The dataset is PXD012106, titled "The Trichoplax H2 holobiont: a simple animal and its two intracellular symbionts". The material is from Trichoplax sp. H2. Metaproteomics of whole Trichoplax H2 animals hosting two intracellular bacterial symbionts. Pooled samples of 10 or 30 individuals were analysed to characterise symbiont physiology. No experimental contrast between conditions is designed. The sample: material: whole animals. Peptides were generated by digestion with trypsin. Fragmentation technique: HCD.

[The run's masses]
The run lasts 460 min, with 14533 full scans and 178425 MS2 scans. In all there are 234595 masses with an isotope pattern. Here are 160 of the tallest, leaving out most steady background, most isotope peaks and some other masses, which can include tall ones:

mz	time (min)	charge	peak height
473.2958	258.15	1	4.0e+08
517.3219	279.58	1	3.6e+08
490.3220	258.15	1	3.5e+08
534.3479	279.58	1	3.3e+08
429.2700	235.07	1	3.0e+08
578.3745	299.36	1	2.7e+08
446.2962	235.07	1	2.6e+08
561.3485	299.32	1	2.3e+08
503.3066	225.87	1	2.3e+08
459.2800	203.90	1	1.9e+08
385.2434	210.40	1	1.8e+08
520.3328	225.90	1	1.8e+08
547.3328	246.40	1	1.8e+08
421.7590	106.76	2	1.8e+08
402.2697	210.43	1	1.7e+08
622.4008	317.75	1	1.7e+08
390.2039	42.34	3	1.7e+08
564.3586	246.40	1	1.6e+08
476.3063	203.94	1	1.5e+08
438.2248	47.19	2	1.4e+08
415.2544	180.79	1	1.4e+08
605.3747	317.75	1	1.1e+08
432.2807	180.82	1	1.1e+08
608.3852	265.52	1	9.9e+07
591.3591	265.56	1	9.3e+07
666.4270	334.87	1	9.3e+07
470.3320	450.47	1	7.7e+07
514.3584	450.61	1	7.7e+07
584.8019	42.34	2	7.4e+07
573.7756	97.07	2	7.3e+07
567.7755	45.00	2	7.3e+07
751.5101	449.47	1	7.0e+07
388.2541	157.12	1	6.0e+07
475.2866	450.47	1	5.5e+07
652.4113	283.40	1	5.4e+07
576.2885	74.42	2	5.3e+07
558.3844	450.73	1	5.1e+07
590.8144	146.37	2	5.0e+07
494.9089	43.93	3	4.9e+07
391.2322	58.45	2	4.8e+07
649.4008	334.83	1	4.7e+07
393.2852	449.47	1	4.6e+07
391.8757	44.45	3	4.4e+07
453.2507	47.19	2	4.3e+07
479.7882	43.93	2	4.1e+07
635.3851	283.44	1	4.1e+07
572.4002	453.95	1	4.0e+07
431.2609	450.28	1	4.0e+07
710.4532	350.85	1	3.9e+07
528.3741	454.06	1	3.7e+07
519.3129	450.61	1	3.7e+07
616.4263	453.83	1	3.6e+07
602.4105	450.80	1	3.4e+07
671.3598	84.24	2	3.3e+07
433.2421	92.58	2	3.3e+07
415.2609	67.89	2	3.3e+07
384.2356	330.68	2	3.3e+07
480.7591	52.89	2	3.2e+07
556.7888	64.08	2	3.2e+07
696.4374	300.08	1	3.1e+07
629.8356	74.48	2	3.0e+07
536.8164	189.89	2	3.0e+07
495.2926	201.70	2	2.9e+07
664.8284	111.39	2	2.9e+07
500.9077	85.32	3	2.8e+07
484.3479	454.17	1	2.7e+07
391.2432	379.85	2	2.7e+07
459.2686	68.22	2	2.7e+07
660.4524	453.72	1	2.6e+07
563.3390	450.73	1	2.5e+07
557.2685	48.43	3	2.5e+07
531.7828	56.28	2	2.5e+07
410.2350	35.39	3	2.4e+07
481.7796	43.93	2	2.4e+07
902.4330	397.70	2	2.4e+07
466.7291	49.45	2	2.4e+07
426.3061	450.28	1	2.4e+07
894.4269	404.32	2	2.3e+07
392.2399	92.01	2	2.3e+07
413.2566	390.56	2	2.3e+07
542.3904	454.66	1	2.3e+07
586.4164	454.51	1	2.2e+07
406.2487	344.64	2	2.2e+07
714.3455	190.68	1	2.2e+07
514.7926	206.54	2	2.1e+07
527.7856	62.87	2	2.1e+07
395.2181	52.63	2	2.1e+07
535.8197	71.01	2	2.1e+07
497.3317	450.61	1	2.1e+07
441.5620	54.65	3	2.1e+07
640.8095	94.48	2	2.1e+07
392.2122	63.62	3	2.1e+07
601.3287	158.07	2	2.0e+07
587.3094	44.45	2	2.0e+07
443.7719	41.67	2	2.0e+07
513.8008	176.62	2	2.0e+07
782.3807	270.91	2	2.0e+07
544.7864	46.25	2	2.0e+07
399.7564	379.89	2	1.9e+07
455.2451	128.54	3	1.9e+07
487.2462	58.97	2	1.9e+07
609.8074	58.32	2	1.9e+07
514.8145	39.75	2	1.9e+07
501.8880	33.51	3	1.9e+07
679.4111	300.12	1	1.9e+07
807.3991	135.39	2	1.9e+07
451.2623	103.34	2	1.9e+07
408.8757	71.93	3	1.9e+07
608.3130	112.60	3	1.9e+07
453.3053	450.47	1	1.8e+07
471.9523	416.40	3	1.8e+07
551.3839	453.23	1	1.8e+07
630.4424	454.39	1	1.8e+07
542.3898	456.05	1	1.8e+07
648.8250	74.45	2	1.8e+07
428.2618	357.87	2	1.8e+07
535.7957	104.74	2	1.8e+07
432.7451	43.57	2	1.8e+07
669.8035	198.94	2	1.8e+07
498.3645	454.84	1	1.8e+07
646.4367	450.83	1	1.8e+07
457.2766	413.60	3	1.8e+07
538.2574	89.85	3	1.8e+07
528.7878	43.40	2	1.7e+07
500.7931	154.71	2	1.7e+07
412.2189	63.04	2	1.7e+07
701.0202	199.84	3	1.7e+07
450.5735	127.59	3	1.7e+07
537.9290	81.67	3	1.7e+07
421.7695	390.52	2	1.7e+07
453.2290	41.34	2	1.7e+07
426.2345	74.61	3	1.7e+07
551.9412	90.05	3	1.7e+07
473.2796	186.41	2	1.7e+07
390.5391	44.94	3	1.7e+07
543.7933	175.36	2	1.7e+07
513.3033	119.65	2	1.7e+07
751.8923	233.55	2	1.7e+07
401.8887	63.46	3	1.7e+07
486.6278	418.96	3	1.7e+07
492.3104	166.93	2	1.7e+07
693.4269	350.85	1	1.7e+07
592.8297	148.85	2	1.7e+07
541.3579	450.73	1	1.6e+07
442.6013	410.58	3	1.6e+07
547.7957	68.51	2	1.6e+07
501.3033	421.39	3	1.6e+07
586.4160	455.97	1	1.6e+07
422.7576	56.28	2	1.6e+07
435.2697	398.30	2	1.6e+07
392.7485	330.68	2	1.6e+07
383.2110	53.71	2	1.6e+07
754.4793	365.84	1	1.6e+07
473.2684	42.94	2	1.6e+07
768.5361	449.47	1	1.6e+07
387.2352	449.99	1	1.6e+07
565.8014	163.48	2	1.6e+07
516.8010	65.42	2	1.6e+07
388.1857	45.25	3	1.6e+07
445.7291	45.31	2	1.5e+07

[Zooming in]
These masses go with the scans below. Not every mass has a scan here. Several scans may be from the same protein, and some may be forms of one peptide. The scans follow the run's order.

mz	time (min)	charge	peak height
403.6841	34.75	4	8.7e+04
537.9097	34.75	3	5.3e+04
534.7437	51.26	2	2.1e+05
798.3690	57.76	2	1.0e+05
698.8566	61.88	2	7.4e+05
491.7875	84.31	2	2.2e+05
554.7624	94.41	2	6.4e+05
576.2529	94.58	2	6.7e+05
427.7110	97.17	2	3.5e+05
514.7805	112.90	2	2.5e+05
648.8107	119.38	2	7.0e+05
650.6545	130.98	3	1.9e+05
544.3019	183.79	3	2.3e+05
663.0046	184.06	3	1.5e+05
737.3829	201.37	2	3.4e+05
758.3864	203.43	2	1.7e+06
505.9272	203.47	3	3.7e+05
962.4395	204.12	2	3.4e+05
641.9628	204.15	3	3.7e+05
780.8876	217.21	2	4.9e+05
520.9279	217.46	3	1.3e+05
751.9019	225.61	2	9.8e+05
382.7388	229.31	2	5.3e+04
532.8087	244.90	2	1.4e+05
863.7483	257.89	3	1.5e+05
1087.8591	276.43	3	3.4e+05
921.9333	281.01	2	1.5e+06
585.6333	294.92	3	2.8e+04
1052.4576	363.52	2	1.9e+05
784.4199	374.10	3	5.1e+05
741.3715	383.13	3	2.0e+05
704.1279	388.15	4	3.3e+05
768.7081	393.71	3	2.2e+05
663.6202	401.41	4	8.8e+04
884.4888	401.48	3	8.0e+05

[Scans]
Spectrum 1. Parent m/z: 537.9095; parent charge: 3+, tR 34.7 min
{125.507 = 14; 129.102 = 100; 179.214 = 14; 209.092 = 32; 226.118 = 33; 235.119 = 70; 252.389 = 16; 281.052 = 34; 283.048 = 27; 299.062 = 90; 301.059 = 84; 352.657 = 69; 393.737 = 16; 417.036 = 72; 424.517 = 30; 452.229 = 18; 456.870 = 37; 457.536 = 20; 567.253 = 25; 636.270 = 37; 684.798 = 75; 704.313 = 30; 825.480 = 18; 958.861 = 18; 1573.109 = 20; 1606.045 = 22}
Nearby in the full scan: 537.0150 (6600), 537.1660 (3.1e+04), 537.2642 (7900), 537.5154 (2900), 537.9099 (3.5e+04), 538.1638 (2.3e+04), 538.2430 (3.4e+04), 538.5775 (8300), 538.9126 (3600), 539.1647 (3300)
Sequence: DKPHEDSVHDYNR
Probability correct: 90%
Competing matches: nothing close
Protein: FCH domain-containing protein (TRIADDRAFT_59405, B3S4Z5, Trichoplax adhaerens)
Annotation:
y_3 452.229
y_4 567.253
y_5 704.313
y_5^2 352.657
y_10^2 636.270
y_10^3 424.517
y_11^2 684.798
y_11^3 456.870
b_2-H2O 226.118

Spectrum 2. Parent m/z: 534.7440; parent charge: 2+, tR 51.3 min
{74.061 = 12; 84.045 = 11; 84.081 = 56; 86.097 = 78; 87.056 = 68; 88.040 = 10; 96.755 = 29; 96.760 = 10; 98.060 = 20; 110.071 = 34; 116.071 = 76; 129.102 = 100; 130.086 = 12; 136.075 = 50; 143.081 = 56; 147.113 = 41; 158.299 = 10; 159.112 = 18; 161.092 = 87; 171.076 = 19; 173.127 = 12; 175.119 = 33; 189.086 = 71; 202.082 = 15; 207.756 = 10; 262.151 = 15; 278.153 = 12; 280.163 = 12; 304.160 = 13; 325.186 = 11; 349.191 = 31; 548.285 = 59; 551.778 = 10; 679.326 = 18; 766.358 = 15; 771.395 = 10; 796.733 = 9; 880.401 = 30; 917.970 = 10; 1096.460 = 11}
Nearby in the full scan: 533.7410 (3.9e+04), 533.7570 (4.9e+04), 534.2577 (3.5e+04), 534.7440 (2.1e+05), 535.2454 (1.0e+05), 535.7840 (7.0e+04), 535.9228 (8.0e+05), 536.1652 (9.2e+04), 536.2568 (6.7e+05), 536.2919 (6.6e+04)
Sequence: STNSMAQAMK
Probability correct: 99%
Competing matches: nothing close
Protein: Charged multivesicular body protein 2a (TRIADDRAFT_50029, B3RS79, Trichoplax adhaerens)
Annotation:
y_1 147.113
y_2 278.153
y_3 349.191
y_5 548.285
y_6 679.326
y_7 766.358
y_8 880.401
b_2 189.086
y_1-H2O 129.102
y_1-NH3 130.086
b_2-H2O 171.076
a_2 161.092
Imm-T 74.061
Imm-Q-NH3 84.045
Imm-K-NH3 84.081
Imm-N 87.056

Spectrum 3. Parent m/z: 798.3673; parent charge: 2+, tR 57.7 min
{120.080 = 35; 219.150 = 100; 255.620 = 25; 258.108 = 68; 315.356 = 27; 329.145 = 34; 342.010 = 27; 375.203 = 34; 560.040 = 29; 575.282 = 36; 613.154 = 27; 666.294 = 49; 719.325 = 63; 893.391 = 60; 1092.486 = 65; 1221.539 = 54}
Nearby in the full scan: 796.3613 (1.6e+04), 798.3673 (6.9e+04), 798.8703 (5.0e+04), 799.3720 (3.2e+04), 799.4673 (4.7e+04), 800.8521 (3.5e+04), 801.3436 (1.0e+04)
Sequence: FVQEAQSSPSDSSAR
Probability correct: 90%
Competing matches: nothing close
Protein: Tyrosine-protein phosphatase non-receptor type 23 (TRIADDRAFT_60390, B3S834, Trichoplax adhaerens)
Annotation:
y_7 719.325
y_9 893.391
y_11 1092.486
y_12 1221.539
b_3 375.203
b_5 575.282
y_13-H2O^2 666.294
a_2 219.150
int. QE 258.108
int. QEA 329.145
Imm-F 120.080

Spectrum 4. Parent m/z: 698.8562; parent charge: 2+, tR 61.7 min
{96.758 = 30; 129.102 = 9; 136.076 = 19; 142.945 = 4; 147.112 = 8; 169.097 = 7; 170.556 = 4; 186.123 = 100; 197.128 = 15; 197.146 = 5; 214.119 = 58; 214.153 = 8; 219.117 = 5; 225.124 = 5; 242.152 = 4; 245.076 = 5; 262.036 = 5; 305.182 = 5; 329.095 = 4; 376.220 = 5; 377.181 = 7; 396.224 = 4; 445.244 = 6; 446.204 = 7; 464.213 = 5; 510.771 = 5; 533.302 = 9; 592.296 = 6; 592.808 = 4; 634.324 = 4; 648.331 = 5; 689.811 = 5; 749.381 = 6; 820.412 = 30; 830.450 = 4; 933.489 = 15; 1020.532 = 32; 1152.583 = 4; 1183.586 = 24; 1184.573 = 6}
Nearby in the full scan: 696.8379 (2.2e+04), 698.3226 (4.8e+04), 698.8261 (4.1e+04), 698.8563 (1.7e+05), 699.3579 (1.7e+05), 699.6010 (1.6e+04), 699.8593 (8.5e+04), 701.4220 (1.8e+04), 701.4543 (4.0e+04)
Sequence: NVYSIATDGSNKK
Probability correct: 99%
Competing matches: nothing close
Protein: Uncharacterized protein (TRIADDRAFT_64278, B3S899, Trichoplax adhaerens)
Annotation:
y_1 147.112
y_5 533.302
y_8 820.412
y_9 933.489
y_10 1020.532
y_10^2 510.771
y_11 1183.586
y_11^2 592.296
b_2 214.119
b_3 377.181
b_4 464.213
b_6 648.331
b_7 749.381
y_1-H2O 129.102
b_4-H2O 446.204
a_2 186.123
Imm-Y 136.076

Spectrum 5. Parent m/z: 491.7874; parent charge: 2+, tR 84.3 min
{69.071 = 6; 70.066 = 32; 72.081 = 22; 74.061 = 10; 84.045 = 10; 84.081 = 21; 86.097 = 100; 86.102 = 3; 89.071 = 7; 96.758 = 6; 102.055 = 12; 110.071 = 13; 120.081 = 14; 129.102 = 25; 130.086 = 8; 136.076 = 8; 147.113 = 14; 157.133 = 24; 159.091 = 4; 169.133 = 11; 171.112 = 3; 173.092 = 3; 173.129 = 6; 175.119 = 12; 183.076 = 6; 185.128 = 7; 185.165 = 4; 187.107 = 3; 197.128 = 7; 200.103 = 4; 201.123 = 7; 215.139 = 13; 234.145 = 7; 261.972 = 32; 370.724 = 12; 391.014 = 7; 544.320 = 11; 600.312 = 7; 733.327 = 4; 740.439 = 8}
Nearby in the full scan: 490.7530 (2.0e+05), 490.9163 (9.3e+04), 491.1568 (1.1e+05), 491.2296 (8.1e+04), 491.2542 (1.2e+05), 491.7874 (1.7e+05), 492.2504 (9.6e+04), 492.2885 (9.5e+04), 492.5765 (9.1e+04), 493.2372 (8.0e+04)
Sequence: IEPVIQQR
Probability correct: 85%
Competing matches: nothing close
Protein: Tyrosine-protein phosphatase non-receptor type 23 (TRIADDRAFT_60390, B3S834, Trichoplax adhaerens)
Annotation:
y_1 175.119
y_4 544.320
y_6 740.439
y_6^2 370.724
a_2 215.139
int. PV-CO 169.133
int. PV 197.128
Imm-P 70.066
Imm-V 72.081
Imm-E-H2O 84.045
Imm-L/I 86.097
Imm-E 102.055

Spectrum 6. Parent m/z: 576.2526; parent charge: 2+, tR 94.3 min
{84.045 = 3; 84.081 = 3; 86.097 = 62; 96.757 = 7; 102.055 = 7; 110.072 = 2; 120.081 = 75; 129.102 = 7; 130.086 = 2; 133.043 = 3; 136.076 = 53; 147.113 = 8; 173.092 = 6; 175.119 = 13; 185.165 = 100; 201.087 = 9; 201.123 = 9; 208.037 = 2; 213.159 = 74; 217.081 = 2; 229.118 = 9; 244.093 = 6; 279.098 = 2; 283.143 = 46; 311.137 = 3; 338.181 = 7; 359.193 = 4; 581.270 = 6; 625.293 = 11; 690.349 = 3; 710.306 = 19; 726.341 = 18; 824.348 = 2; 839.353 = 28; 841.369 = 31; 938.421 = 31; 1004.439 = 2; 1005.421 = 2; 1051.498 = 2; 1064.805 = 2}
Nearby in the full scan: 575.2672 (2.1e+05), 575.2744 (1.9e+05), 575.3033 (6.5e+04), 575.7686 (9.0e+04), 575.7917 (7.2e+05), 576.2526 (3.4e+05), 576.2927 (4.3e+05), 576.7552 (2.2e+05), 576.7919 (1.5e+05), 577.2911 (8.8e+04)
Sequence: FYDTGYTER
Probability correct: 99%
Competing matches: nothing close
Protein: Uncharacterized protein (TRIADDRAFT_64278, B3S899, Trichoplax adhaerens)
Annotation:
y_1 175.119
y_5 625.293
y_6 726.341
y_7 841.369
y_8 1004.439
b_2 311.137
y_7-NH3 824.348
a_2 283.143
Imm-E-H2O 84.045
Imm-E 102.055
Imm-F 120.081
Imm-Y 136.076

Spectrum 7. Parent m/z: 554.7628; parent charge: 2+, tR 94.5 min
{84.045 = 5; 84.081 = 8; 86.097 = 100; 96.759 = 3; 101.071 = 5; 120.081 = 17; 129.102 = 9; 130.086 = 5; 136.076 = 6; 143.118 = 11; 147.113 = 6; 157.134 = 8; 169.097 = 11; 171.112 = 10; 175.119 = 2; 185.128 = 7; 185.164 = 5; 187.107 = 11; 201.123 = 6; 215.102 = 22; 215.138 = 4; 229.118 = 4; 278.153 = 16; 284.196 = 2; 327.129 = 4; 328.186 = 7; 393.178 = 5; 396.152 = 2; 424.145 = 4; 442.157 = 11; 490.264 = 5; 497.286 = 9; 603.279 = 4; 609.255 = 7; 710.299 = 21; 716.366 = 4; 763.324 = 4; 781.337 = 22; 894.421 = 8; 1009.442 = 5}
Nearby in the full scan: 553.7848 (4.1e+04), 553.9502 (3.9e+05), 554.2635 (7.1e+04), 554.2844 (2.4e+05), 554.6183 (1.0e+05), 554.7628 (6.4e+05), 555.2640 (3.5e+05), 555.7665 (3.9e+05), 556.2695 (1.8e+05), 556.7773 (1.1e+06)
Sequence: VDPSSSEIM[+15.9949]K
Probability correct: 50%
Competing matches: nothing close
Protein: Leucine-rich repeat-containing protein 71 (TRIADDRAFT_52261, B3RM75, Trichoplax adhaerens), if the peptide is right
Annotation:
y_1 147.113
y_8 894.421
y_9 1009.442
b_2 215.102
y_1-H2O 129.102
y_1-NH3 130.086
a_2 187.107
Imm-E-H2O 84.045
Imm-K-NH3 84.081
Imm-L/I 86.097

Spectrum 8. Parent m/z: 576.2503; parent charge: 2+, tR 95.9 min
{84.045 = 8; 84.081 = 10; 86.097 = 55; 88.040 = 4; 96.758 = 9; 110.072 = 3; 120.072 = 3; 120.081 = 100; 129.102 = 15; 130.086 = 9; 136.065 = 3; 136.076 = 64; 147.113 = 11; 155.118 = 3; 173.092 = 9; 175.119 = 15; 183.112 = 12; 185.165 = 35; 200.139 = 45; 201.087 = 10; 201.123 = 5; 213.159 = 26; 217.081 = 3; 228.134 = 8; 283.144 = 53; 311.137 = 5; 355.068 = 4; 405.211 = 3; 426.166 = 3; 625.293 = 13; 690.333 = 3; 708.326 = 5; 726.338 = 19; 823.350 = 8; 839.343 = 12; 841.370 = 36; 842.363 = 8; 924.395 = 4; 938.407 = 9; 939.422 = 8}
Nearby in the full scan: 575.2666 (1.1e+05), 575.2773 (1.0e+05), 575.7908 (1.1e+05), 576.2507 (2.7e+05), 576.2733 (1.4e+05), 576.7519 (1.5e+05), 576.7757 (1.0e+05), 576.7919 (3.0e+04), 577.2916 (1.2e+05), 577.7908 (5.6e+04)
The same precursor as scan 6, but 2 min later. Shared peaks include scan 6's b_2, y_1, y_5, y_6 and y_7.
Sequence: FYDTGYTER
Probability correct: 90%
Competing matches: nothing close
Protein: Uncharacterized protein (TRIADDRAFT_64278, B3S899, Trichoplax adhaerens)
Annotation:
y_1 175.119
y_3 405.211
y_5 625.293
y_6 726.338
y_7 841.370
b_2 311.137
b_3 426.166
y_6-H2O 708.326
y_7-H2O 823.350
a_2 283.144
int. DT 217.081
Imm-E-H2O 84.045
Imm-D 88.040
Imm-F 120.081
Imm-Y 136.076

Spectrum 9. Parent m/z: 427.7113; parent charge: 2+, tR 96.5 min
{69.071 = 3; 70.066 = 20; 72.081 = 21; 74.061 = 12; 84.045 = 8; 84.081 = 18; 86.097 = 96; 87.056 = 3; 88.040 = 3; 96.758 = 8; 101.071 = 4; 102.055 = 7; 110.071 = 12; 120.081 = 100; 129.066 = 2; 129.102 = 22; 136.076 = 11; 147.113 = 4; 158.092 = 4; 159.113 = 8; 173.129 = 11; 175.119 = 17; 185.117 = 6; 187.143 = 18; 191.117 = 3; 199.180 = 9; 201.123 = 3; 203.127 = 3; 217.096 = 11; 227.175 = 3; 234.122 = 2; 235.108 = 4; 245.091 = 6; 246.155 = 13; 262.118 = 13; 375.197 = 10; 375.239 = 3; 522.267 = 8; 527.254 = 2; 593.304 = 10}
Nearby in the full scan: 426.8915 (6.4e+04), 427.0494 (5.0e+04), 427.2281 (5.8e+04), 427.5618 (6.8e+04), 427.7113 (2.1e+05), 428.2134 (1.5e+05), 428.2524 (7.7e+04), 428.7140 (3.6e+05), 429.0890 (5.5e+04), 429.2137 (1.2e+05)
Sequence: FNAFEAR
Probability correct: 99%
Competing matches: nothing close
Protein: Uncharacterized protein (TRIADDRAFT_60356, B3S7Z9, Trichoplax adhaerens)
Annotation:
y_1 175.119
y_2 246.155
y_3 375.197
y_4 522.267
y_5 593.304
b_2 262.118
y_1-NH3 158.092
b_2-NH3 245.091
a_2 234.122
Imm-E-H2O 84.045
Imm-N 87.056
Imm-E 102.055
Imm-F 120.081

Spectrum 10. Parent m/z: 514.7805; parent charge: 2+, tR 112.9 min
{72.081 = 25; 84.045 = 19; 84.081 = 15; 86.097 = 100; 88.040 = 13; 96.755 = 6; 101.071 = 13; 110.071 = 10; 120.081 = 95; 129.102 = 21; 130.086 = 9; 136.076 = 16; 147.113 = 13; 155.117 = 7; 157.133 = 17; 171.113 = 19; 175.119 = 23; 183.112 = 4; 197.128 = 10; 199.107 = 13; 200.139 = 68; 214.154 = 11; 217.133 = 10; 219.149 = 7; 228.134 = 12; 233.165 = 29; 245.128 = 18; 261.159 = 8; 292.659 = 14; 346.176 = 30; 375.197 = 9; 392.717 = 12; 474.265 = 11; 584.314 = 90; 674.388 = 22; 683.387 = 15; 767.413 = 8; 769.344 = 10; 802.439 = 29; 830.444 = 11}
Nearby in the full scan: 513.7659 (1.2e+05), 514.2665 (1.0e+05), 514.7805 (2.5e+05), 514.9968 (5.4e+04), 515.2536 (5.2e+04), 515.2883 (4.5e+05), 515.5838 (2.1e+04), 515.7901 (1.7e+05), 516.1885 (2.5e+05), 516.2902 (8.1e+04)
Sequence: TPFVPQSPR
Probability correct: 99%
Competing matches: nothing close
Protein: Transcription elongation factor SPT5 (TRIADDRAFT_32870, B3SBS3, Trichoplax adhaerens)
Annotation:
y_1 175.119
y_5 584.314
y_5^2 292.659
y_6 683.387
y_7 830.444
b_2 199.107
b_3 346.176
a_2 171.113
Imm-V 72.081
Imm-Q-NH3 84.045
Imm-Q 101.071
Imm-F 120.081

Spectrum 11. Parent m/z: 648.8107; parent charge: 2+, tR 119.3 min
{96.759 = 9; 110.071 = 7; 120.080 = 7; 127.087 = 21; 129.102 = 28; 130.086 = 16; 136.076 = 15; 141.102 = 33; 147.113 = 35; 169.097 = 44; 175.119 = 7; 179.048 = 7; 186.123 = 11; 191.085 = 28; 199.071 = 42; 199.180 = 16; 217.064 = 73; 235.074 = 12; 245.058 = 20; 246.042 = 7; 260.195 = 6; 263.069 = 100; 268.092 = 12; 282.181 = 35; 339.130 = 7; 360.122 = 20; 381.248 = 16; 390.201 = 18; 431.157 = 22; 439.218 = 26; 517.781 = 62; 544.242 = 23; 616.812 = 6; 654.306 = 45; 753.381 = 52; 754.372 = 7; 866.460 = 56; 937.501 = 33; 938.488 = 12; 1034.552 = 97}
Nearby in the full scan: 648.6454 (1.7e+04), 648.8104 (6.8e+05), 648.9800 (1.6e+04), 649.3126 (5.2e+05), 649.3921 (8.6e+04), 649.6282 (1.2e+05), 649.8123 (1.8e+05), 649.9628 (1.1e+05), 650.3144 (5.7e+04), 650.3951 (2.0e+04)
Sequence: M[+15.9949]DPALVSQYEK
Probability correct: 99%
Competing matches: nothing close
Protein: GTP-binding nuclear protein (TRIADDRAFT_50649, B3S4L7, Trichoplax adhaerens)
Annotation:
y_1 147.113
y_3 439.218
y_5 654.306
y_6 753.381
y_7 866.460
y_8 937.501
y_9 1034.552
y_9^2 517.781
b_2 263.069
b_3 360.122
b_4 431.157
b_5 544.242
y_1-H2O 129.102
y_1-NH3 130.086
b_2-CH4SO 199.071
b_2-H2O 245.058
a_2 235.074
precursor-CH4SO^2 616.812
int. PA-CO 141.102
int. PA 169.097
int. PAL 282.181
int. PALV 381.248
Imm-Y 136.076

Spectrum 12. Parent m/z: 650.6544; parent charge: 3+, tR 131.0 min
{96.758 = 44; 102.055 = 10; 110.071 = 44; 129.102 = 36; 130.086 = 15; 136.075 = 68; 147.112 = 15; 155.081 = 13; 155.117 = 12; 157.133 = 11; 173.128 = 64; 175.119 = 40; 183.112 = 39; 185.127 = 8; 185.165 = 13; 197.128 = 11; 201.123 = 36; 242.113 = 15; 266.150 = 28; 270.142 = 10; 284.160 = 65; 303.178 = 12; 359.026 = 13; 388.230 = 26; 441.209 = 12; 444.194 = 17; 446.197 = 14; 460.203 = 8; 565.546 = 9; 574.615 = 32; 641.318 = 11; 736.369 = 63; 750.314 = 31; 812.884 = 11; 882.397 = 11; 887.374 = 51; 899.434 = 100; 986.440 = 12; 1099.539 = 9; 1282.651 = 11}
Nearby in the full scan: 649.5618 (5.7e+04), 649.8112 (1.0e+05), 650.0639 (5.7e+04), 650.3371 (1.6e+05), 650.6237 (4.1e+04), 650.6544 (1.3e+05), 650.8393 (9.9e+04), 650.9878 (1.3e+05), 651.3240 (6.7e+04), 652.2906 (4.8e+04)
Sequence: IDPGSQAPVVVHC[+57.0215]SDGVGR
Probability correct: 90%
Competing matches: nothing close
Protein: Tyrosine-protein phosphatase non-receptor type 23 (TRIADDRAFT_60390, B3S834, Trichoplax adhaerens)
Annotation:
y_1 175.119
y_4 388.230
y_7 750.314
y_8 887.374
y_8^2 444.194
y_9 986.440
y_12^2 641.318
y_16^2 812.884
y_17^3 574.615
a_2 201.123
int. PGS 242.113
int. PGSQA 441.209
Imm-H 110.071

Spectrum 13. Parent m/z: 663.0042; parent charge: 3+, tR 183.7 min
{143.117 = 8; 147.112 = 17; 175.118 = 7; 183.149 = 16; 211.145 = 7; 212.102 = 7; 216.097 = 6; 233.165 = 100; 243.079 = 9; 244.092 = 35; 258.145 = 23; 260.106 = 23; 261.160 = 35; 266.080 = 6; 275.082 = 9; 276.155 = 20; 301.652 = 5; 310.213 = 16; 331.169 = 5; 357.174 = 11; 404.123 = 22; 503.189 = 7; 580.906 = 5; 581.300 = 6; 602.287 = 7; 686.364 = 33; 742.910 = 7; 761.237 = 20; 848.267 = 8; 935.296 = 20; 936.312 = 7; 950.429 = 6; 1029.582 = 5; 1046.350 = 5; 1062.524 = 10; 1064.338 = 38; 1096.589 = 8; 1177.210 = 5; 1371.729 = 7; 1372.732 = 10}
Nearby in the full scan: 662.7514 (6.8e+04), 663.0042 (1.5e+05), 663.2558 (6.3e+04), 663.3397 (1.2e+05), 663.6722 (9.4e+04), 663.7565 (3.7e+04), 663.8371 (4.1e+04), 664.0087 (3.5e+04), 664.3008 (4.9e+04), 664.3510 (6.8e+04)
Sequence: VC[+57.0215]NEIPIVLC[+57.0215]GNKVDEK
Probability correct: 90%
Competing matches: nothing close
Protein: GTP-binding nuclear protein (TRIADDRAFT_50649, B3S4L7, Trichoplax adhaerens)
Annotation:
y_1 147.112
y_2 276.155
y_9 1062.524
y_10^2 581.300
y_12 1371.729
y_12^2 686.364
y_13^2 742.910
b_2 260.106
b_4 503.189
y_2-H2O 258.145
int. PIV 310.213
int. NEI 357.174
int. C[+57.0215]NE 404.123
y_12+i 1372.732

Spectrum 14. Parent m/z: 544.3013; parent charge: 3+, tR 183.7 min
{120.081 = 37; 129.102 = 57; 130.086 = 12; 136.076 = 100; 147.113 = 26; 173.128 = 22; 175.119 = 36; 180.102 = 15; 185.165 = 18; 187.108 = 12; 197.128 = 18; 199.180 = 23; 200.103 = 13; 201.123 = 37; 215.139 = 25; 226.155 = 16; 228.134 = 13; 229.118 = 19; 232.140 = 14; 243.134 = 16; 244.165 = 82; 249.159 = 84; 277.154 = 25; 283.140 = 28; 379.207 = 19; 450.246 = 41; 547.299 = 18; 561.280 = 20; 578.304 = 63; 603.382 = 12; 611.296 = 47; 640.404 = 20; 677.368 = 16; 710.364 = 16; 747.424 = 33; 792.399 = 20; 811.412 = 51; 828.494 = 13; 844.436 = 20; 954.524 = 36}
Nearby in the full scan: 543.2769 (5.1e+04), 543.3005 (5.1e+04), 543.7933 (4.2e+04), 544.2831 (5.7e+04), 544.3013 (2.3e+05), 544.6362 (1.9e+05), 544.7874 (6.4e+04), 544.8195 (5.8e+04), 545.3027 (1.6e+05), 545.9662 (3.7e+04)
Sequence: KLGVLEAQDVQAFGR
Probability correct: 99%
Competing matches: nothing close
Protein: Uncharacterized protein (TRIADDRAFT_64278, B3S899, Trichoplax adhaerens)
Annotation:
y_1 175.119
y_2 232.140
y_3 379.207
y_4 450.246
y_5 578.304
y_6 677.368
y_7 792.399
b_6 640.404
b_9 954.524
y_5-NH3 561.280
Imm-F 120.081

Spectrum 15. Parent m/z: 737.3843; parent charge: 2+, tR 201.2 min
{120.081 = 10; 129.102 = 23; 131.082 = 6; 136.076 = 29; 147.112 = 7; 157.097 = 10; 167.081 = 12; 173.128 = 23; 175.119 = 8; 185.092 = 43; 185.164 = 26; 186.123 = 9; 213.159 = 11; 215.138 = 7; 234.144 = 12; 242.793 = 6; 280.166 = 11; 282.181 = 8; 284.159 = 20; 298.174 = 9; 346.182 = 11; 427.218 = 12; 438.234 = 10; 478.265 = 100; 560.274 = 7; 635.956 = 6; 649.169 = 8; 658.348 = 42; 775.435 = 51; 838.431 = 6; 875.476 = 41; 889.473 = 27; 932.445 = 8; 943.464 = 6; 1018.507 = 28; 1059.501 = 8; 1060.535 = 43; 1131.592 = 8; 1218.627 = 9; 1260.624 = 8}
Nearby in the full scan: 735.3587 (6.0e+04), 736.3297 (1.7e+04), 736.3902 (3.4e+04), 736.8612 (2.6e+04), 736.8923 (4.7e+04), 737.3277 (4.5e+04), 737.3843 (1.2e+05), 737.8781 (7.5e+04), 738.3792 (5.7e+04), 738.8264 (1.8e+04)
Sequence: none found

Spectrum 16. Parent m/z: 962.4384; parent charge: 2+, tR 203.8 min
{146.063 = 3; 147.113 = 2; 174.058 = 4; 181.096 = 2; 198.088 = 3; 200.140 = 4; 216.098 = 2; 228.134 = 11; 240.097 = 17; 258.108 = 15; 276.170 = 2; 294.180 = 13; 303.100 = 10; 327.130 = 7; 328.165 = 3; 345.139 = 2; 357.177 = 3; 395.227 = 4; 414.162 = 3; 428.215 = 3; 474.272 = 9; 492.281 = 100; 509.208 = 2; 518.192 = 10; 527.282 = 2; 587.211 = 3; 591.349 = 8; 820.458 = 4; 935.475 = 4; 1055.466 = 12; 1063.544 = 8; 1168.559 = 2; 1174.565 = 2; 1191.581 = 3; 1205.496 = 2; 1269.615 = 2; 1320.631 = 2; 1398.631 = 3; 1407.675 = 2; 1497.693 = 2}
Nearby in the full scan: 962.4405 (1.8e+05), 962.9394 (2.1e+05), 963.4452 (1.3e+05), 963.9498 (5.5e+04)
Sequence: [+42.0106]-MEQSSQQQDTQVPTFK
Probability correct: 99%
Competing matches: nothing close
Protein: GTP-binding nuclear protein (TRIADDRAFT_50649, B3S4L7, Trichoplax adhaerens)
Annotation:
y_1 147.113
y_2 294.180
y_3 395.227
y_4 492.281
y_5 591.349
y_7 820.458
y_8 935.475
y_9 1063.544
y_10 1191.581
b_1 174.058
b_2 303.100
b_4 518.192
b_10 1205.496
y_2-H2O 276.170
y_4-H2O 474.272
y_10-NH3 1174.565
b_5-H2O 587.211
a_1 146.063
int. QS-H2O 198.088
int. QV-CO 200.140
int. QS 216.098
int. QV 228.134
int. EQ-H2O 240.097
int. EQ 258.108
int. EQS-H2O 327.130
int. EQS 345.139

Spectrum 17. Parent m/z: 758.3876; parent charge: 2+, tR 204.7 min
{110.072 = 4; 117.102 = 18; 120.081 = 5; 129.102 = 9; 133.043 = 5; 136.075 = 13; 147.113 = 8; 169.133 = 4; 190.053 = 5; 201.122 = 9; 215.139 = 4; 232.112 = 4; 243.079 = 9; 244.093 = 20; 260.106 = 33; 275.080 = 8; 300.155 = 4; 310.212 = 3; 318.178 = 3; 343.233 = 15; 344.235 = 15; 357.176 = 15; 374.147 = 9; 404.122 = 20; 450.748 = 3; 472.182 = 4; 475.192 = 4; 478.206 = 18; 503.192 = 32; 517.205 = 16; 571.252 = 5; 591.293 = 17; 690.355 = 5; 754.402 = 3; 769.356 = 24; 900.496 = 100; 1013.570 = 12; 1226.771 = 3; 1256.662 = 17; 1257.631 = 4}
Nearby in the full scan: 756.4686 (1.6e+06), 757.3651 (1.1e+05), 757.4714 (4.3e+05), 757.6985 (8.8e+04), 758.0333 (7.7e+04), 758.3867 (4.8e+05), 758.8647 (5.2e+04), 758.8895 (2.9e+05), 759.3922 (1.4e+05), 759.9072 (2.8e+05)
Relative to scan 13, the neutral mass is about 471.23 Da lighter. The peaks in common include that scan's b_2, b_4 and y_1. Moved by the same mass, divided by the ion's charge: that scan's y_9 to 591.293 (y_5 here), y_12 to 900.496 (y_8 here), y_12^2 to 450.748 (y_8^2 here).
Sequence: VC[+57.0215]NEIPIVLC[+57.0215]GNK
Probability correct: 99%
Competing matches: nothing close
Protein: GTP-binding nuclear protein (TRIADDRAFT_50649, B3S4L7, Trichoplax adhaerens)
Annotation:
y_1 147.113
y_3 318.178
y_4 478.206
y_5 591.293
y_6 690.355
y_8 900.496
y_8^2 450.748
y_9 1013.570
y_11 1256.662
b_2 260.106
b_3 374.147
b_4 503.192
y_1-H2O 129.102
a_2 232.112
a_4 475.192
int. NE 244.093
int. C[+57.0215]N 275.080
int. PIV 310.212
int. NEI 357.176
int. C[+57.0215]NE 404.122
int. C[+57.0215]NEI 517.205
Imm-C(cam) 133.043

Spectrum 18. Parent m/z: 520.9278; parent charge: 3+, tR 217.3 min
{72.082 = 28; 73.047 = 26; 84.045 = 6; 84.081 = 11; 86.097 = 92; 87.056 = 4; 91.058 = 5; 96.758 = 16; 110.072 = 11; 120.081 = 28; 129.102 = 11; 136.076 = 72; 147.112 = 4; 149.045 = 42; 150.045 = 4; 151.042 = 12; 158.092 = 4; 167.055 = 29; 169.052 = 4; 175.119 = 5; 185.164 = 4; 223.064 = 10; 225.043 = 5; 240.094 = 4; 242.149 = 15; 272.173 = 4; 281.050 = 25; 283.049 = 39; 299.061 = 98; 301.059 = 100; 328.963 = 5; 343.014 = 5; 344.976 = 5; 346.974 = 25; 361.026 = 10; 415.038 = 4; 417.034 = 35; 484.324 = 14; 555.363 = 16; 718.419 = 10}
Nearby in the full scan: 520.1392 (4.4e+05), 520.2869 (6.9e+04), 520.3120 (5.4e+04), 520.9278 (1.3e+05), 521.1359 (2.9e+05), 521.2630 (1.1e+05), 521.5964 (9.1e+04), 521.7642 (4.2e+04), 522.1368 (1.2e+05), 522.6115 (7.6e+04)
Sequence: FTTAGDSYYAVLPR
Probability correct: 90%
Competing matches: nothing close
Protein: Uncharacterized protein (TRIADDRAFT_64278, B3S899, Trichoplax adhaerens)
Annotation:
y_1 175.119
y_2 272.173
y_4 484.324
y_5 555.363
y_6 718.419
y_1-NH3 158.092
Imm-V 72.082
Imm-L/I 86.097
Imm-F 120.081
Imm-Y 136.076

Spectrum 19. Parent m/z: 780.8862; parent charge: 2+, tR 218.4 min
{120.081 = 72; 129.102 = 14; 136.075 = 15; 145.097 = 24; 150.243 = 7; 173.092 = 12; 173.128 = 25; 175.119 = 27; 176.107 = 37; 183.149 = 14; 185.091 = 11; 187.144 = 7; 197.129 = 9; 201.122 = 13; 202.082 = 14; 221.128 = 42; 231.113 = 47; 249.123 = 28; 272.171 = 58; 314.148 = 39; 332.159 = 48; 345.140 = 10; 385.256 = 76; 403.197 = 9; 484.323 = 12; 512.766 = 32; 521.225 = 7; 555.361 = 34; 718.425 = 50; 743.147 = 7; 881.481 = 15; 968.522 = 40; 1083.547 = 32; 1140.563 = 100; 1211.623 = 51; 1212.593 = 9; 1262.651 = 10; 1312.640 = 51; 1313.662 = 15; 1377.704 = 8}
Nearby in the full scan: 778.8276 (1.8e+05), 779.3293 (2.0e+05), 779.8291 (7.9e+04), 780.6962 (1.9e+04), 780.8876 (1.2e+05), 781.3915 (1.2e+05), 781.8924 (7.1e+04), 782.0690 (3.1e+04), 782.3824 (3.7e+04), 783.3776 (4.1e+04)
The same neutral mass as scan 18, at another charge. The peaks in common include scan 18's y_1, y_2, y_4, y_5 and y_6.
Sequence: FTTAGDSYYAVLPR
Probability correct: 99%
Competing matches: nothing close
Protein: Uncharacterized protein (TRIADDRAFT_64278, B3S899, Trichoplax adhaerens)
Annotation:
y_1 175.119
y_2 272.171
y_3 385.256
y_4 484.323
y_5 555.361
y_6 718.425
y_7 881.481
y_8 968.522
y_9 1083.547
y_10 1140.563
y_12 1312.640
b_2 249.123
b_2-H2O 231.113
b_3-H2O 332.159
b_4-H2O 403.197
a_2 221.128
int. TA-CO 145.097
int. TA 173.092
int. TAGD 345.140
Imm-F 120.081
Imm-Y 136.075

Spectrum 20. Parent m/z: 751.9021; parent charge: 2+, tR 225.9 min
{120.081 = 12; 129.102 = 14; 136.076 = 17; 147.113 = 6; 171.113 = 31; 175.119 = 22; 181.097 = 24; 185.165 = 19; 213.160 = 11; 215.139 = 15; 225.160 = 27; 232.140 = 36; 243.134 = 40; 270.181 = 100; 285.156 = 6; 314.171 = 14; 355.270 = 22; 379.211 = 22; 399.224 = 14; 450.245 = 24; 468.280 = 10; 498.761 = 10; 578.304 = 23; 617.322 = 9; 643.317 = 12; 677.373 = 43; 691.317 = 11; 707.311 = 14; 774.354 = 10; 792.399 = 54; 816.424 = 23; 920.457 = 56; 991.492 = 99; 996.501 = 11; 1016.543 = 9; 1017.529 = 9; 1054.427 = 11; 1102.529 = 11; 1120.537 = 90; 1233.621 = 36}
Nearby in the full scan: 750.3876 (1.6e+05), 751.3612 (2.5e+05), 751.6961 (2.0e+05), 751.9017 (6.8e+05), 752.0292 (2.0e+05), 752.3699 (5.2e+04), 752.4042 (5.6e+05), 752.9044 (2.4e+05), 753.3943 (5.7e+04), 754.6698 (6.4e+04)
Against scan 14, this peptide measures about 128.09 Da lighter. Recurring here: scan 14's y_1, y_2, y_3, y_4, y_5, y_6 and y_7.
Sequence: LGVLEAQDVQAFGR
Probability correct: 99%
Competing matches: nothing close
Protein: Uncharacterized protein (TRIADDRAFT_64278, B3S899, Trichoplax adhaerens)
Annotation:
y_1 175.119
y_2 232.140
y_3 379.211
y_4 450.245
y_5 578.304
y_6 677.373
y_7 792.399
y_8 920.457
y_9 991.492
y_10 1120.537
y_11 1233.621
b_2 171.113
b_3 270.181
y_10-H2O 1102.529
int. VL-CO 185.165
int. VL 213.160
int. LE-CO 215.139
int. LE 243.134
int. LEA 314.171
int. GVLE 399.224
Imm-F 120.081

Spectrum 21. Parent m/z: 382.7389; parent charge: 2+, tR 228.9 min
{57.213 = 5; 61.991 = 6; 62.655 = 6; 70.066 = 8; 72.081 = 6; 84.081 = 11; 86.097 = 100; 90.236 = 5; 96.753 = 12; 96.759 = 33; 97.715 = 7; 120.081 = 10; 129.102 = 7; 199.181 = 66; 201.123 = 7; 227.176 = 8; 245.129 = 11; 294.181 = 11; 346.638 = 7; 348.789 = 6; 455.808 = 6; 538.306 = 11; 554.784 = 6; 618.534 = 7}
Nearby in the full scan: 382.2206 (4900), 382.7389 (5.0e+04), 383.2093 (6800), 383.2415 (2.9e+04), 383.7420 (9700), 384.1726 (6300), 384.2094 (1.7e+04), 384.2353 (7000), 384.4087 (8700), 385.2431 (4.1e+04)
Sequence: no peptide assigned

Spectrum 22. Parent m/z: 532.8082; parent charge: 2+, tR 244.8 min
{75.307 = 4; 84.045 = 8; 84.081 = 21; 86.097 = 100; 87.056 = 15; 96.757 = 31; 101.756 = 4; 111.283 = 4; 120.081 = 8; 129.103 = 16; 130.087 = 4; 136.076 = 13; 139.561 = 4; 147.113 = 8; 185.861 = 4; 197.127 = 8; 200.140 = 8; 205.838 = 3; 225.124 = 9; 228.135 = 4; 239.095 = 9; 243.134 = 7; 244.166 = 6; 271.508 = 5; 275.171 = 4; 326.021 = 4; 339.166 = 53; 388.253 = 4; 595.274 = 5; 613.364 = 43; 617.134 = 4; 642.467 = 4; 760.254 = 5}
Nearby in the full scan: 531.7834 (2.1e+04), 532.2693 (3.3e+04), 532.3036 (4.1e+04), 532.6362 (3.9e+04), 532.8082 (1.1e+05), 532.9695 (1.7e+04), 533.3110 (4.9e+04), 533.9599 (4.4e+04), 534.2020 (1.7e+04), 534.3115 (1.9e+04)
Sequence: [-17.0265]-QLNLPQIQK
Probability correct: 99%
Competing matches: nothing close
Protein: Charged multivesicular body protein 2a (TRIADDRAFT_50029, B3RS79, Trichoplax adhaerens)
Annotation:
y_1 147.113
y_2 275.171
y_3 388.253
y_5 613.364
b_2 225.124
b_3 339.166
y_1-H2O 129.103
y_1-NH3 130.087
a_1 84.045
a_2 197.127
int. LN-CO 200.140
int. LN 228.135
Imm-K-NH3 84.081
Imm-L/I 86.097
Imm-N 87.056

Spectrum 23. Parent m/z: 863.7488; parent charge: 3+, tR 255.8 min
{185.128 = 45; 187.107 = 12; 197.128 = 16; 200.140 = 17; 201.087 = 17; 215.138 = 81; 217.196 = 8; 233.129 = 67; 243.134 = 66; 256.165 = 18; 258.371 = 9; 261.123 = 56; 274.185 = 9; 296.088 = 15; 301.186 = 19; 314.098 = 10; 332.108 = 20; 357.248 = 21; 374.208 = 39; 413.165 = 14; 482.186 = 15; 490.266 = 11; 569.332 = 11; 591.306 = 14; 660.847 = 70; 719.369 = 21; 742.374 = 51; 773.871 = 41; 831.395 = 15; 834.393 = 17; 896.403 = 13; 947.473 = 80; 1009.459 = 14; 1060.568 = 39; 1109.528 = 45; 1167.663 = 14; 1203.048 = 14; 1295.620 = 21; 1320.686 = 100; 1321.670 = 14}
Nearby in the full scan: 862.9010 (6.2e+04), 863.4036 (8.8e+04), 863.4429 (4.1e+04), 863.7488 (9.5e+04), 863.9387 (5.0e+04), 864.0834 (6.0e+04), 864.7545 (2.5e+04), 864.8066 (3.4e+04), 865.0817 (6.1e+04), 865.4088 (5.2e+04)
Sequence: no reliable match

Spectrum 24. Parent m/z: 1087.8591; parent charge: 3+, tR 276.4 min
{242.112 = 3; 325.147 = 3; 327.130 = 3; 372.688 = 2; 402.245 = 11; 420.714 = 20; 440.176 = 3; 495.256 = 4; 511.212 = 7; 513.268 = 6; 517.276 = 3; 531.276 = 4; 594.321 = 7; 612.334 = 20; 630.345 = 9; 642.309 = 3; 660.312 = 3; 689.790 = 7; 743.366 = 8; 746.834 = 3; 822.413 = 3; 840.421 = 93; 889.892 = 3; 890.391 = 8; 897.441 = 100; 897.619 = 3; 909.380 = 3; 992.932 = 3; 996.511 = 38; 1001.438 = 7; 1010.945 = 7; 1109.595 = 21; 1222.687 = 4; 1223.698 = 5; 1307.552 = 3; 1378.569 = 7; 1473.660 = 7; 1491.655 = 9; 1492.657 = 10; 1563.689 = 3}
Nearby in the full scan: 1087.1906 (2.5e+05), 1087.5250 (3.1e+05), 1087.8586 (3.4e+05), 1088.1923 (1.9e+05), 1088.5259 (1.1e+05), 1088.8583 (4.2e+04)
Sequence: unassigned

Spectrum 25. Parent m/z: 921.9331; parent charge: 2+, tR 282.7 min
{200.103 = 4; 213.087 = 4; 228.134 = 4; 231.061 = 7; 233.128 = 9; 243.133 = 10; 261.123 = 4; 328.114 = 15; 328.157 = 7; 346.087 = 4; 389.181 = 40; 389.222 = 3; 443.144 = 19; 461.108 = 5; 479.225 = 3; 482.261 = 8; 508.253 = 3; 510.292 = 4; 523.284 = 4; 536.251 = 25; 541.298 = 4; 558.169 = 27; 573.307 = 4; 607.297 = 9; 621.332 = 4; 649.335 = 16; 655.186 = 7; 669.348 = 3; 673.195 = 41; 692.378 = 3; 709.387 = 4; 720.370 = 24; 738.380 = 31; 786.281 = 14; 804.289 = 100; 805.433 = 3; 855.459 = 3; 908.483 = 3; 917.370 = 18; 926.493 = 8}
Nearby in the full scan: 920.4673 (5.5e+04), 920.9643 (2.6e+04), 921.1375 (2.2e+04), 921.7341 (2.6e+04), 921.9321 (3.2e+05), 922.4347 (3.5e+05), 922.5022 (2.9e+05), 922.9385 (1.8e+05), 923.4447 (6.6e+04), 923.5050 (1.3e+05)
Sequence: ELVQAQSVALPDDDDDI
Probability correct: 90%
Competing matches: nothing close
Protein: GTP-binding nuclear protein (TRIADDRAFT_50649, B3S4L7, Trichoplax adhaerens)
Annotation:
y_7 804.289
y_8 917.370
b_2 243.133
b_5 541.298
b_6 669.348
b_8 855.459
b_9 926.493
y_7-H2O 786.281
b_5-H2O 523.284
b_7-H2O 738.380
b_9-H2O 908.483
int. PDD 328.114
int. DDD 346.087
int. PDDD 443.144
int. PDDDD 558.169
int. PDDDDD 673.195

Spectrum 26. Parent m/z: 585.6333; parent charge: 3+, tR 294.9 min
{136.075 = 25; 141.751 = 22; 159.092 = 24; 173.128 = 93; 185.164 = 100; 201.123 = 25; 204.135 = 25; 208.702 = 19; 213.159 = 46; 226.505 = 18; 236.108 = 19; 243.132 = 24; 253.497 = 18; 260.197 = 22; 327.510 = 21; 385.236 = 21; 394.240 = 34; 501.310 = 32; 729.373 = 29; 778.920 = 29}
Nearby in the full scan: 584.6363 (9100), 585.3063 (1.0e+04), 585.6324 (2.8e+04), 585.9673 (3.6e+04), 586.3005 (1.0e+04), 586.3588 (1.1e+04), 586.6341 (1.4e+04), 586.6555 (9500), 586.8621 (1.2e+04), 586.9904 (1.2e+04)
Sequence: not identified

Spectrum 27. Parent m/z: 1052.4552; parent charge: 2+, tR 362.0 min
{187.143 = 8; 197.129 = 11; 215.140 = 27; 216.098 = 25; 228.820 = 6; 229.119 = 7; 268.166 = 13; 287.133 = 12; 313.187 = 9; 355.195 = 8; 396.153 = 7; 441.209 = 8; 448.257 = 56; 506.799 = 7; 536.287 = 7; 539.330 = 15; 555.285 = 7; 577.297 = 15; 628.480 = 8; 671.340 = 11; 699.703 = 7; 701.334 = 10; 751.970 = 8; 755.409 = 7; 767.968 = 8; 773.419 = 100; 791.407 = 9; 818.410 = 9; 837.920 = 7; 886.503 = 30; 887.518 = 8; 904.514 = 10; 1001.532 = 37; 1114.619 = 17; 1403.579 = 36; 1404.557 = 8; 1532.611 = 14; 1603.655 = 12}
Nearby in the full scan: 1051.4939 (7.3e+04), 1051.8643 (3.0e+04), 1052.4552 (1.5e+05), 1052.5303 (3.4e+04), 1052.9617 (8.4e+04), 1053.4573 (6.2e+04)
Sequence: no reliable match

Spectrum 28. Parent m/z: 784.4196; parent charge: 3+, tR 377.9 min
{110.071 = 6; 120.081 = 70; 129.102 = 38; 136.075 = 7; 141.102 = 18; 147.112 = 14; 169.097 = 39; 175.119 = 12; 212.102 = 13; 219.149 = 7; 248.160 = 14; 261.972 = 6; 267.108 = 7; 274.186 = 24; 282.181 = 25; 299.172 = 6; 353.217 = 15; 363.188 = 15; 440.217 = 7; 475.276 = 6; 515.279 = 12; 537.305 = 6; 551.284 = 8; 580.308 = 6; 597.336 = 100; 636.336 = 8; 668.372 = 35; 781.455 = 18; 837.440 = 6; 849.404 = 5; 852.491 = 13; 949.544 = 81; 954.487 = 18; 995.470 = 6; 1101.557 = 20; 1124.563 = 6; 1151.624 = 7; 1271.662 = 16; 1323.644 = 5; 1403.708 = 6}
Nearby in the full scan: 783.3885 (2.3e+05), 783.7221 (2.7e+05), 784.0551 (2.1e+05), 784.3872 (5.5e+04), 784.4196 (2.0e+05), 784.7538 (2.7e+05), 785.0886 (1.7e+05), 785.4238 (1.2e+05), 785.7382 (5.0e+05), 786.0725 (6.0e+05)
Sequence: KLTGDPNLDFVAMPALAPPEVR
Probability correct: 99%
Competing matches: nothing close
Protein: GTP-binding nuclear protein (TRIADDRAFT_50649, B3S4L7, Trichoplax adhaerens)
Annotation:
y_1 175.119
y_2 274.186
y_5 597.336
y_5^2 299.172
y_6 668.372
y_7 781.455
y_8 852.491
y_9 949.544
y_9^2 475.276
y_11 1151.624
b_5 515.279
b_9 954.487
b_10 1101.557
b_10^2 551.284
b_12 1271.662
b_12^2 636.336
y_5-NH3 580.308
int. PA-CO 141.102
int. PA 169.097
int. PN 212.102
int. PAL 282.181
int. PALA 353.217
int. DPNL 440.217
Imm-F 120.081

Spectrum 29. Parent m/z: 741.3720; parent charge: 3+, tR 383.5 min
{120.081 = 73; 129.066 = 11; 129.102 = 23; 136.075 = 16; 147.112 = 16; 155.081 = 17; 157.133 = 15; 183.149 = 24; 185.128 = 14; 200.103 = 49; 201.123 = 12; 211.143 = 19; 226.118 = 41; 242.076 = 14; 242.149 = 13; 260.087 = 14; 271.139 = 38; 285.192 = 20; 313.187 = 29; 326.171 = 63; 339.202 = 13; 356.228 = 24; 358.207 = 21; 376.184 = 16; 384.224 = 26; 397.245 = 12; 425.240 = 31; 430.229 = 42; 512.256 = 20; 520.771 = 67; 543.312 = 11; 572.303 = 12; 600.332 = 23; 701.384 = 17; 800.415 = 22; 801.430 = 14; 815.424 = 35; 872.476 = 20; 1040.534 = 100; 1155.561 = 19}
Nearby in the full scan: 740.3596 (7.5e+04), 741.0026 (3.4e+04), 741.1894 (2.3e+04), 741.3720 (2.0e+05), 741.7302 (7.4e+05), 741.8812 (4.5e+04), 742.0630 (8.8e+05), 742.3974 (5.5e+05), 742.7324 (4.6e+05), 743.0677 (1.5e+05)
Sequence: GSDLALEAYDAMLADSIKPNK
Probability correct: 60%
Competing matches: nothing close
Protein: Uncharacterized protein (TRIADDRAFT_60356, B3S7Z9, Trichoplax adhaerens), if the peptide is right
Annotation:
y_1 147.112
y_3 358.207
y_8 872.476
b_3 260.087
y_1-H2O 129.102
b_3-H2O 242.076
Imm-Y 136.075

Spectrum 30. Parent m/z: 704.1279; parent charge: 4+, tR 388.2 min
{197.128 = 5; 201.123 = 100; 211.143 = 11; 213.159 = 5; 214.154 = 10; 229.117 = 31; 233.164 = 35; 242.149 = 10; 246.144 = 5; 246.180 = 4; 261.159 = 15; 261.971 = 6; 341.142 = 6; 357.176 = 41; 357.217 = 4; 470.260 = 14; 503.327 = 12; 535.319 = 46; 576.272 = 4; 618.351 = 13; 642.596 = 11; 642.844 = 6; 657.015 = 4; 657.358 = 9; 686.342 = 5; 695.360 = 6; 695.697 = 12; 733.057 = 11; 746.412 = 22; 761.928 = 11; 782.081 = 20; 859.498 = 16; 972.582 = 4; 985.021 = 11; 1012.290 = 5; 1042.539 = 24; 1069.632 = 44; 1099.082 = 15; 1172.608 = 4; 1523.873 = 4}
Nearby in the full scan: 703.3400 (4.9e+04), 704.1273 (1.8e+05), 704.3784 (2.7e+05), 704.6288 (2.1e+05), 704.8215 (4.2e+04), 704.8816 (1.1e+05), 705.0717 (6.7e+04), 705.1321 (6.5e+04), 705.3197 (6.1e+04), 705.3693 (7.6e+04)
Sequence: DLQLFIDGC[+57.0215]TKPENLPLLQDTVKR
Probability correct: 99%
Competing matches: nothing close
Protein: Uncharacterized protein (TRIADDRAFT_60356, B3S7Z9, Trichoplax adhaerens)
Annotation:
y_4 503.327
y_5 618.351
y_6 746.412
y_7 859.498
y_8 972.582
y_9 1069.632
y_9^2 535.319
y_9^3 357.217
y_13^2 761.928
y_17^2 985.021
y_17^3 657.015
y_18^2 1042.539
y_18^3 695.360
y_19^2 1099.082
y_19^3 733.057
y_20^2 1172.608
y_20^3 782.081
b_2 229.117
b_3 357.176
b_4 470.260
a_2 201.123
int. LP 211.143
int. LQ-CO 214.154
int. LF-CO 233.164
int. LQ 242.149
int. LF 261.159
int. PEN 341.142
y_18^3+i 695.697

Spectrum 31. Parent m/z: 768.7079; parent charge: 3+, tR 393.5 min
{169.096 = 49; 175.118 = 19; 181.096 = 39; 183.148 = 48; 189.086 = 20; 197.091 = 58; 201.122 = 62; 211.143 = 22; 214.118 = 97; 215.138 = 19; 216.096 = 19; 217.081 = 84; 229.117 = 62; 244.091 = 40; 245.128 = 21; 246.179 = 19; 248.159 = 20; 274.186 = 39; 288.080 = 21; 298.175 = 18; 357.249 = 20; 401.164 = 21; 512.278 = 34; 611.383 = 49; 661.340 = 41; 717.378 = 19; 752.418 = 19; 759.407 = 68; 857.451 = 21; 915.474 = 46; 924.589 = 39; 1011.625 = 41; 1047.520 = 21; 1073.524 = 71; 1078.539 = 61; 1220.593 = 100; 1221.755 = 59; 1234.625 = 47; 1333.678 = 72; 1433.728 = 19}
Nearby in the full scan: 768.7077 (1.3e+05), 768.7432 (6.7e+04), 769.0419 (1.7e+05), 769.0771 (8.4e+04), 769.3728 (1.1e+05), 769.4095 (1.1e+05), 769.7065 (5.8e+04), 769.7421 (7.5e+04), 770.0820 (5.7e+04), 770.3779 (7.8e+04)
Sequence: VNEEDDGLVLFTDLTMHEVK
Probability correct: 90%
Competing matches: nothing close
Protein: Transcription elongation factor SPT5 (TRIADDRAFT_32870, B3SBS3, Trichoplax adhaerens)
Annotation:
y_2 246.179
y_4 512.278
y_7 857.451
y_9 1073.524
y_10 1220.593
y_11 1333.678
b_2 214.118
b_2-NH3 197.091
int. DDG 288.080
int. DDGL 401.164

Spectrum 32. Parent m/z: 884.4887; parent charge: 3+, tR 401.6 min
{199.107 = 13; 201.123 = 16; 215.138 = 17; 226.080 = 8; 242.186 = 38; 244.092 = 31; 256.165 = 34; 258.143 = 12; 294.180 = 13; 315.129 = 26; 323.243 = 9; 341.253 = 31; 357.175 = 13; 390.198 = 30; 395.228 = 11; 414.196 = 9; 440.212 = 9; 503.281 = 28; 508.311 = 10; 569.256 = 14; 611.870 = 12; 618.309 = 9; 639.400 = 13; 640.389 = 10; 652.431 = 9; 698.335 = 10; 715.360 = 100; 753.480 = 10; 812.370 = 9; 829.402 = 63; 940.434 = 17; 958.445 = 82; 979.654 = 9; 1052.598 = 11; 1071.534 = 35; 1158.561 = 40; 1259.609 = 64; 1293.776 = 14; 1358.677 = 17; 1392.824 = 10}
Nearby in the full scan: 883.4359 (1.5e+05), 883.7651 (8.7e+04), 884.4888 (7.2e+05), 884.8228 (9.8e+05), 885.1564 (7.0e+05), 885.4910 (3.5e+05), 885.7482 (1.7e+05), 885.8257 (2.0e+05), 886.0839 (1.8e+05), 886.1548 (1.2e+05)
Sequence: IKVPTITLINEAVTSLENPDLNEK
Probability correct: 99%
Competing matches: nothing close
Protein: Uncharacterized protein (TRIADDRAFT_60356, B3S7Z9, Trichoplax adhaerens)
Annotation:
y_3 390.198
y_4 503.281
y_5 618.309
y_6 715.360
y_7 829.402
y_8 958.445
y_9 1071.534
y_10 1158.561
y_11 1259.609
y_12 1358.677
b_2 242.186
b_3 341.253
b_7 753.480
b_9 979.654
b_11^2 611.870
b_12 1293.776
y_2-H2O 258.143
y_6-NH3 698.335
y_7-NH3 812.370
y_8-H2O 940.434
b_3-H2O 323.243
int. PT 199.107
int. VT 201.123
int. TI 215.138
int. NE-H2O 226.080
int. NE 244.092
int. NEA 315.129
int. INE 357.175
int. NEAV 414.196
int. NPDL 440.212
int. PDLNE 569.256

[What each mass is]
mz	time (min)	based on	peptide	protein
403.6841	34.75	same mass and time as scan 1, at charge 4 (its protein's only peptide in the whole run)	DKPHEDSVHDYNR	FCH domain-containing protein (B3S4Z5) (rests on one peptide)
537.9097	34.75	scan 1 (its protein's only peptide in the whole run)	DKPHEDSVHDYNR	FCH domain-containing protein (B3S4Z5) (rests on one peptide)
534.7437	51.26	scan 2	STNSMAQAMK	Charged multivesicular body protein 2a (B3RS79)
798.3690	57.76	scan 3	FVQEAQSSPSDSSAR	Tyrosine-protein phosphatase non-receptor type 23 (B3S834)
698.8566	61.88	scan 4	NVYSIATDGSNKK	Uncharacterized protein (B3S899)
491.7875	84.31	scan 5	IEPVIQQR	Tyrosine-protein phosphatase non-receptor type 23 (B3S834)
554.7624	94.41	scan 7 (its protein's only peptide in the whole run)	VDPSSSEIM[+15.9949]K (uncertain)	Leucine-rich repeat-containing protein 71 (B3RM75), if the peptide is right (rests on one peptide)
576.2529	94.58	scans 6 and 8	FYDTGYTER	Uncharacterized protein (B3S899)
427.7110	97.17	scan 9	FNAFEAR	Uncharacterized protein (B3S7Z9)
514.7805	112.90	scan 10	TPFVPQSPR	Transcription elongation factor SPT5 (B3SBS3)
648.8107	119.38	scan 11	M[+15.9949]DPALVSQYEK	GTP-binding nuclear protein (B3S4L7)
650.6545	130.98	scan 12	IDPGSQAPVVVHC[+57.0215]SDGVGR	Tyrosine-protein phosphatase non-receptor type 23 (B3S834)
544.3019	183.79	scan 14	KLGVLEAQDVQAFGR	Uncharacterized protein (B3S899)
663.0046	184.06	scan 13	VC[+57.0215]NEIPIVLC[+57.0215]GNKVDEK	GTP-binding nuclear protein (B3S4L7)
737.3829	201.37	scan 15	unknown	-
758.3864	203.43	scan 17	VC[+57.0215]NEIPIVLC[+57.0215]GNK	GTP-binding nuclear protein (B3S4L7)
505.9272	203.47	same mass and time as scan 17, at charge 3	VC[+57.0215]NEIPIVLC[+57.0215]GNK	GTP-binding nuclear protein (B3S4L7)
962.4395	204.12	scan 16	[+42.0106]-MEQSSQQQDTQVPTFK	GTP-binding nuclear protein (B3S4L7)
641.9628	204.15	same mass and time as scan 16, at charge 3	[+42.0106]-MEQSSQQQDTQVPTFK	GTP-binding nuclear protein (B3S4L7)
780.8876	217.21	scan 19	FTTAGDSYYAVLPR	Uncharacterized protein (B3S899)
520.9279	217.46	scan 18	FTTAGDSYYAVLPR	Uncharacterized protein (B3S899)
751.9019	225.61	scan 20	LGVLEAQDVQAFGR	Uncharacterized protein (B3S899)
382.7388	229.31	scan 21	unknown	-
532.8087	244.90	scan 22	[-17.0265]-QLNLPQIQK	Charged multivesicular body protein 2a (B3RS79)
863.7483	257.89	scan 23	unknown	-
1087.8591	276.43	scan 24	unknown	-
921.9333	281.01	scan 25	ELVQAQSVALPDDDDDI	GTP-binding nuclear protein (B3S4L7)
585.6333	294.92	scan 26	unknown	-
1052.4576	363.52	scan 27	unknown	-
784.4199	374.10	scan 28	KLTGDPNLDFVAMPALAPPEVR	GTP-binding nuclear protein (B3S4L7)
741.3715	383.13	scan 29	GSDLALEAYDAMLADSIKPNK (uncertain)	Uncharacterized protein (B3S7Z9), if the peptide is right
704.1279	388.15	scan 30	DLQLFIDGC[+57.0215]TKPENLPLLQDTVKR	Uncharacterized protein (B3S7Z9)
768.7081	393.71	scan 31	VNEEDDGLVLFTDLTMHEVK	Transcription elongation factor SPT5 (B3SBS3)
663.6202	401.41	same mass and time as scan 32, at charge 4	IKVPTITLINEAVTSLENPDLNEK	Uncharacterized protein (B3S7Z9)
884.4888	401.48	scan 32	IKVPTITLINEAVTSLENPDLNEK	Uncharacterized protein (B3S7Z9)

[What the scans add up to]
- Scans 2 and 22: 2 peptides of Charged multivesicular body protein 2a (TRIADDRAFT_50029, B3RS79, Trichoplax adhaerens). These scans cover residues 97-106 and 118-126 of its 228 residues.
- Scans 3, 5 and 12: 3 peptides of Tyrosine-protein phosphatase non-receptor type 23 (TRIADDRAFT_60390, B3S834, Trichoplax adhaerens). These scans cover residues 538-545, 1404-1422 and 1480-1494 of its 1532 residues.
- Scans 4, 6, 8, 14, 18, 19 and 20: 5 peptides of Uncharacterized protein (TRIADDRAFT_64278, B3S899, Trichoplax adhaerens). These scans cover residues 323-336, 393-405, 573-587 and 637-645 of its 772 residues.
- Scans 9, 30 and 32: 3 peptides of Uncharacterized protein (TRIADDRAFT_60356, B3S7Z9, Trichoplax adhaerens). These scans cover residues 98-121 and 326-356 of its 372 residues. Scan 29 may belong here too.
- Scans 10 and 31: 2 peptides of Transcription elongation factor SPT5 (TRIADDRAFT_32870, B3SBS3, Trichoplax adhaerens). These scans cover residues 320-339 and 486-494 of its 678 residues.
- Scans 11, 13, 16, 17, 25 and 28: 6 peptides of GTP-binding nuclear protein (TRIADDRAFT_50649, B3S4L7, Trichoplax adhaerens). These scans cover residues 1-16, 115-131 and 171-220 of its 220 residues.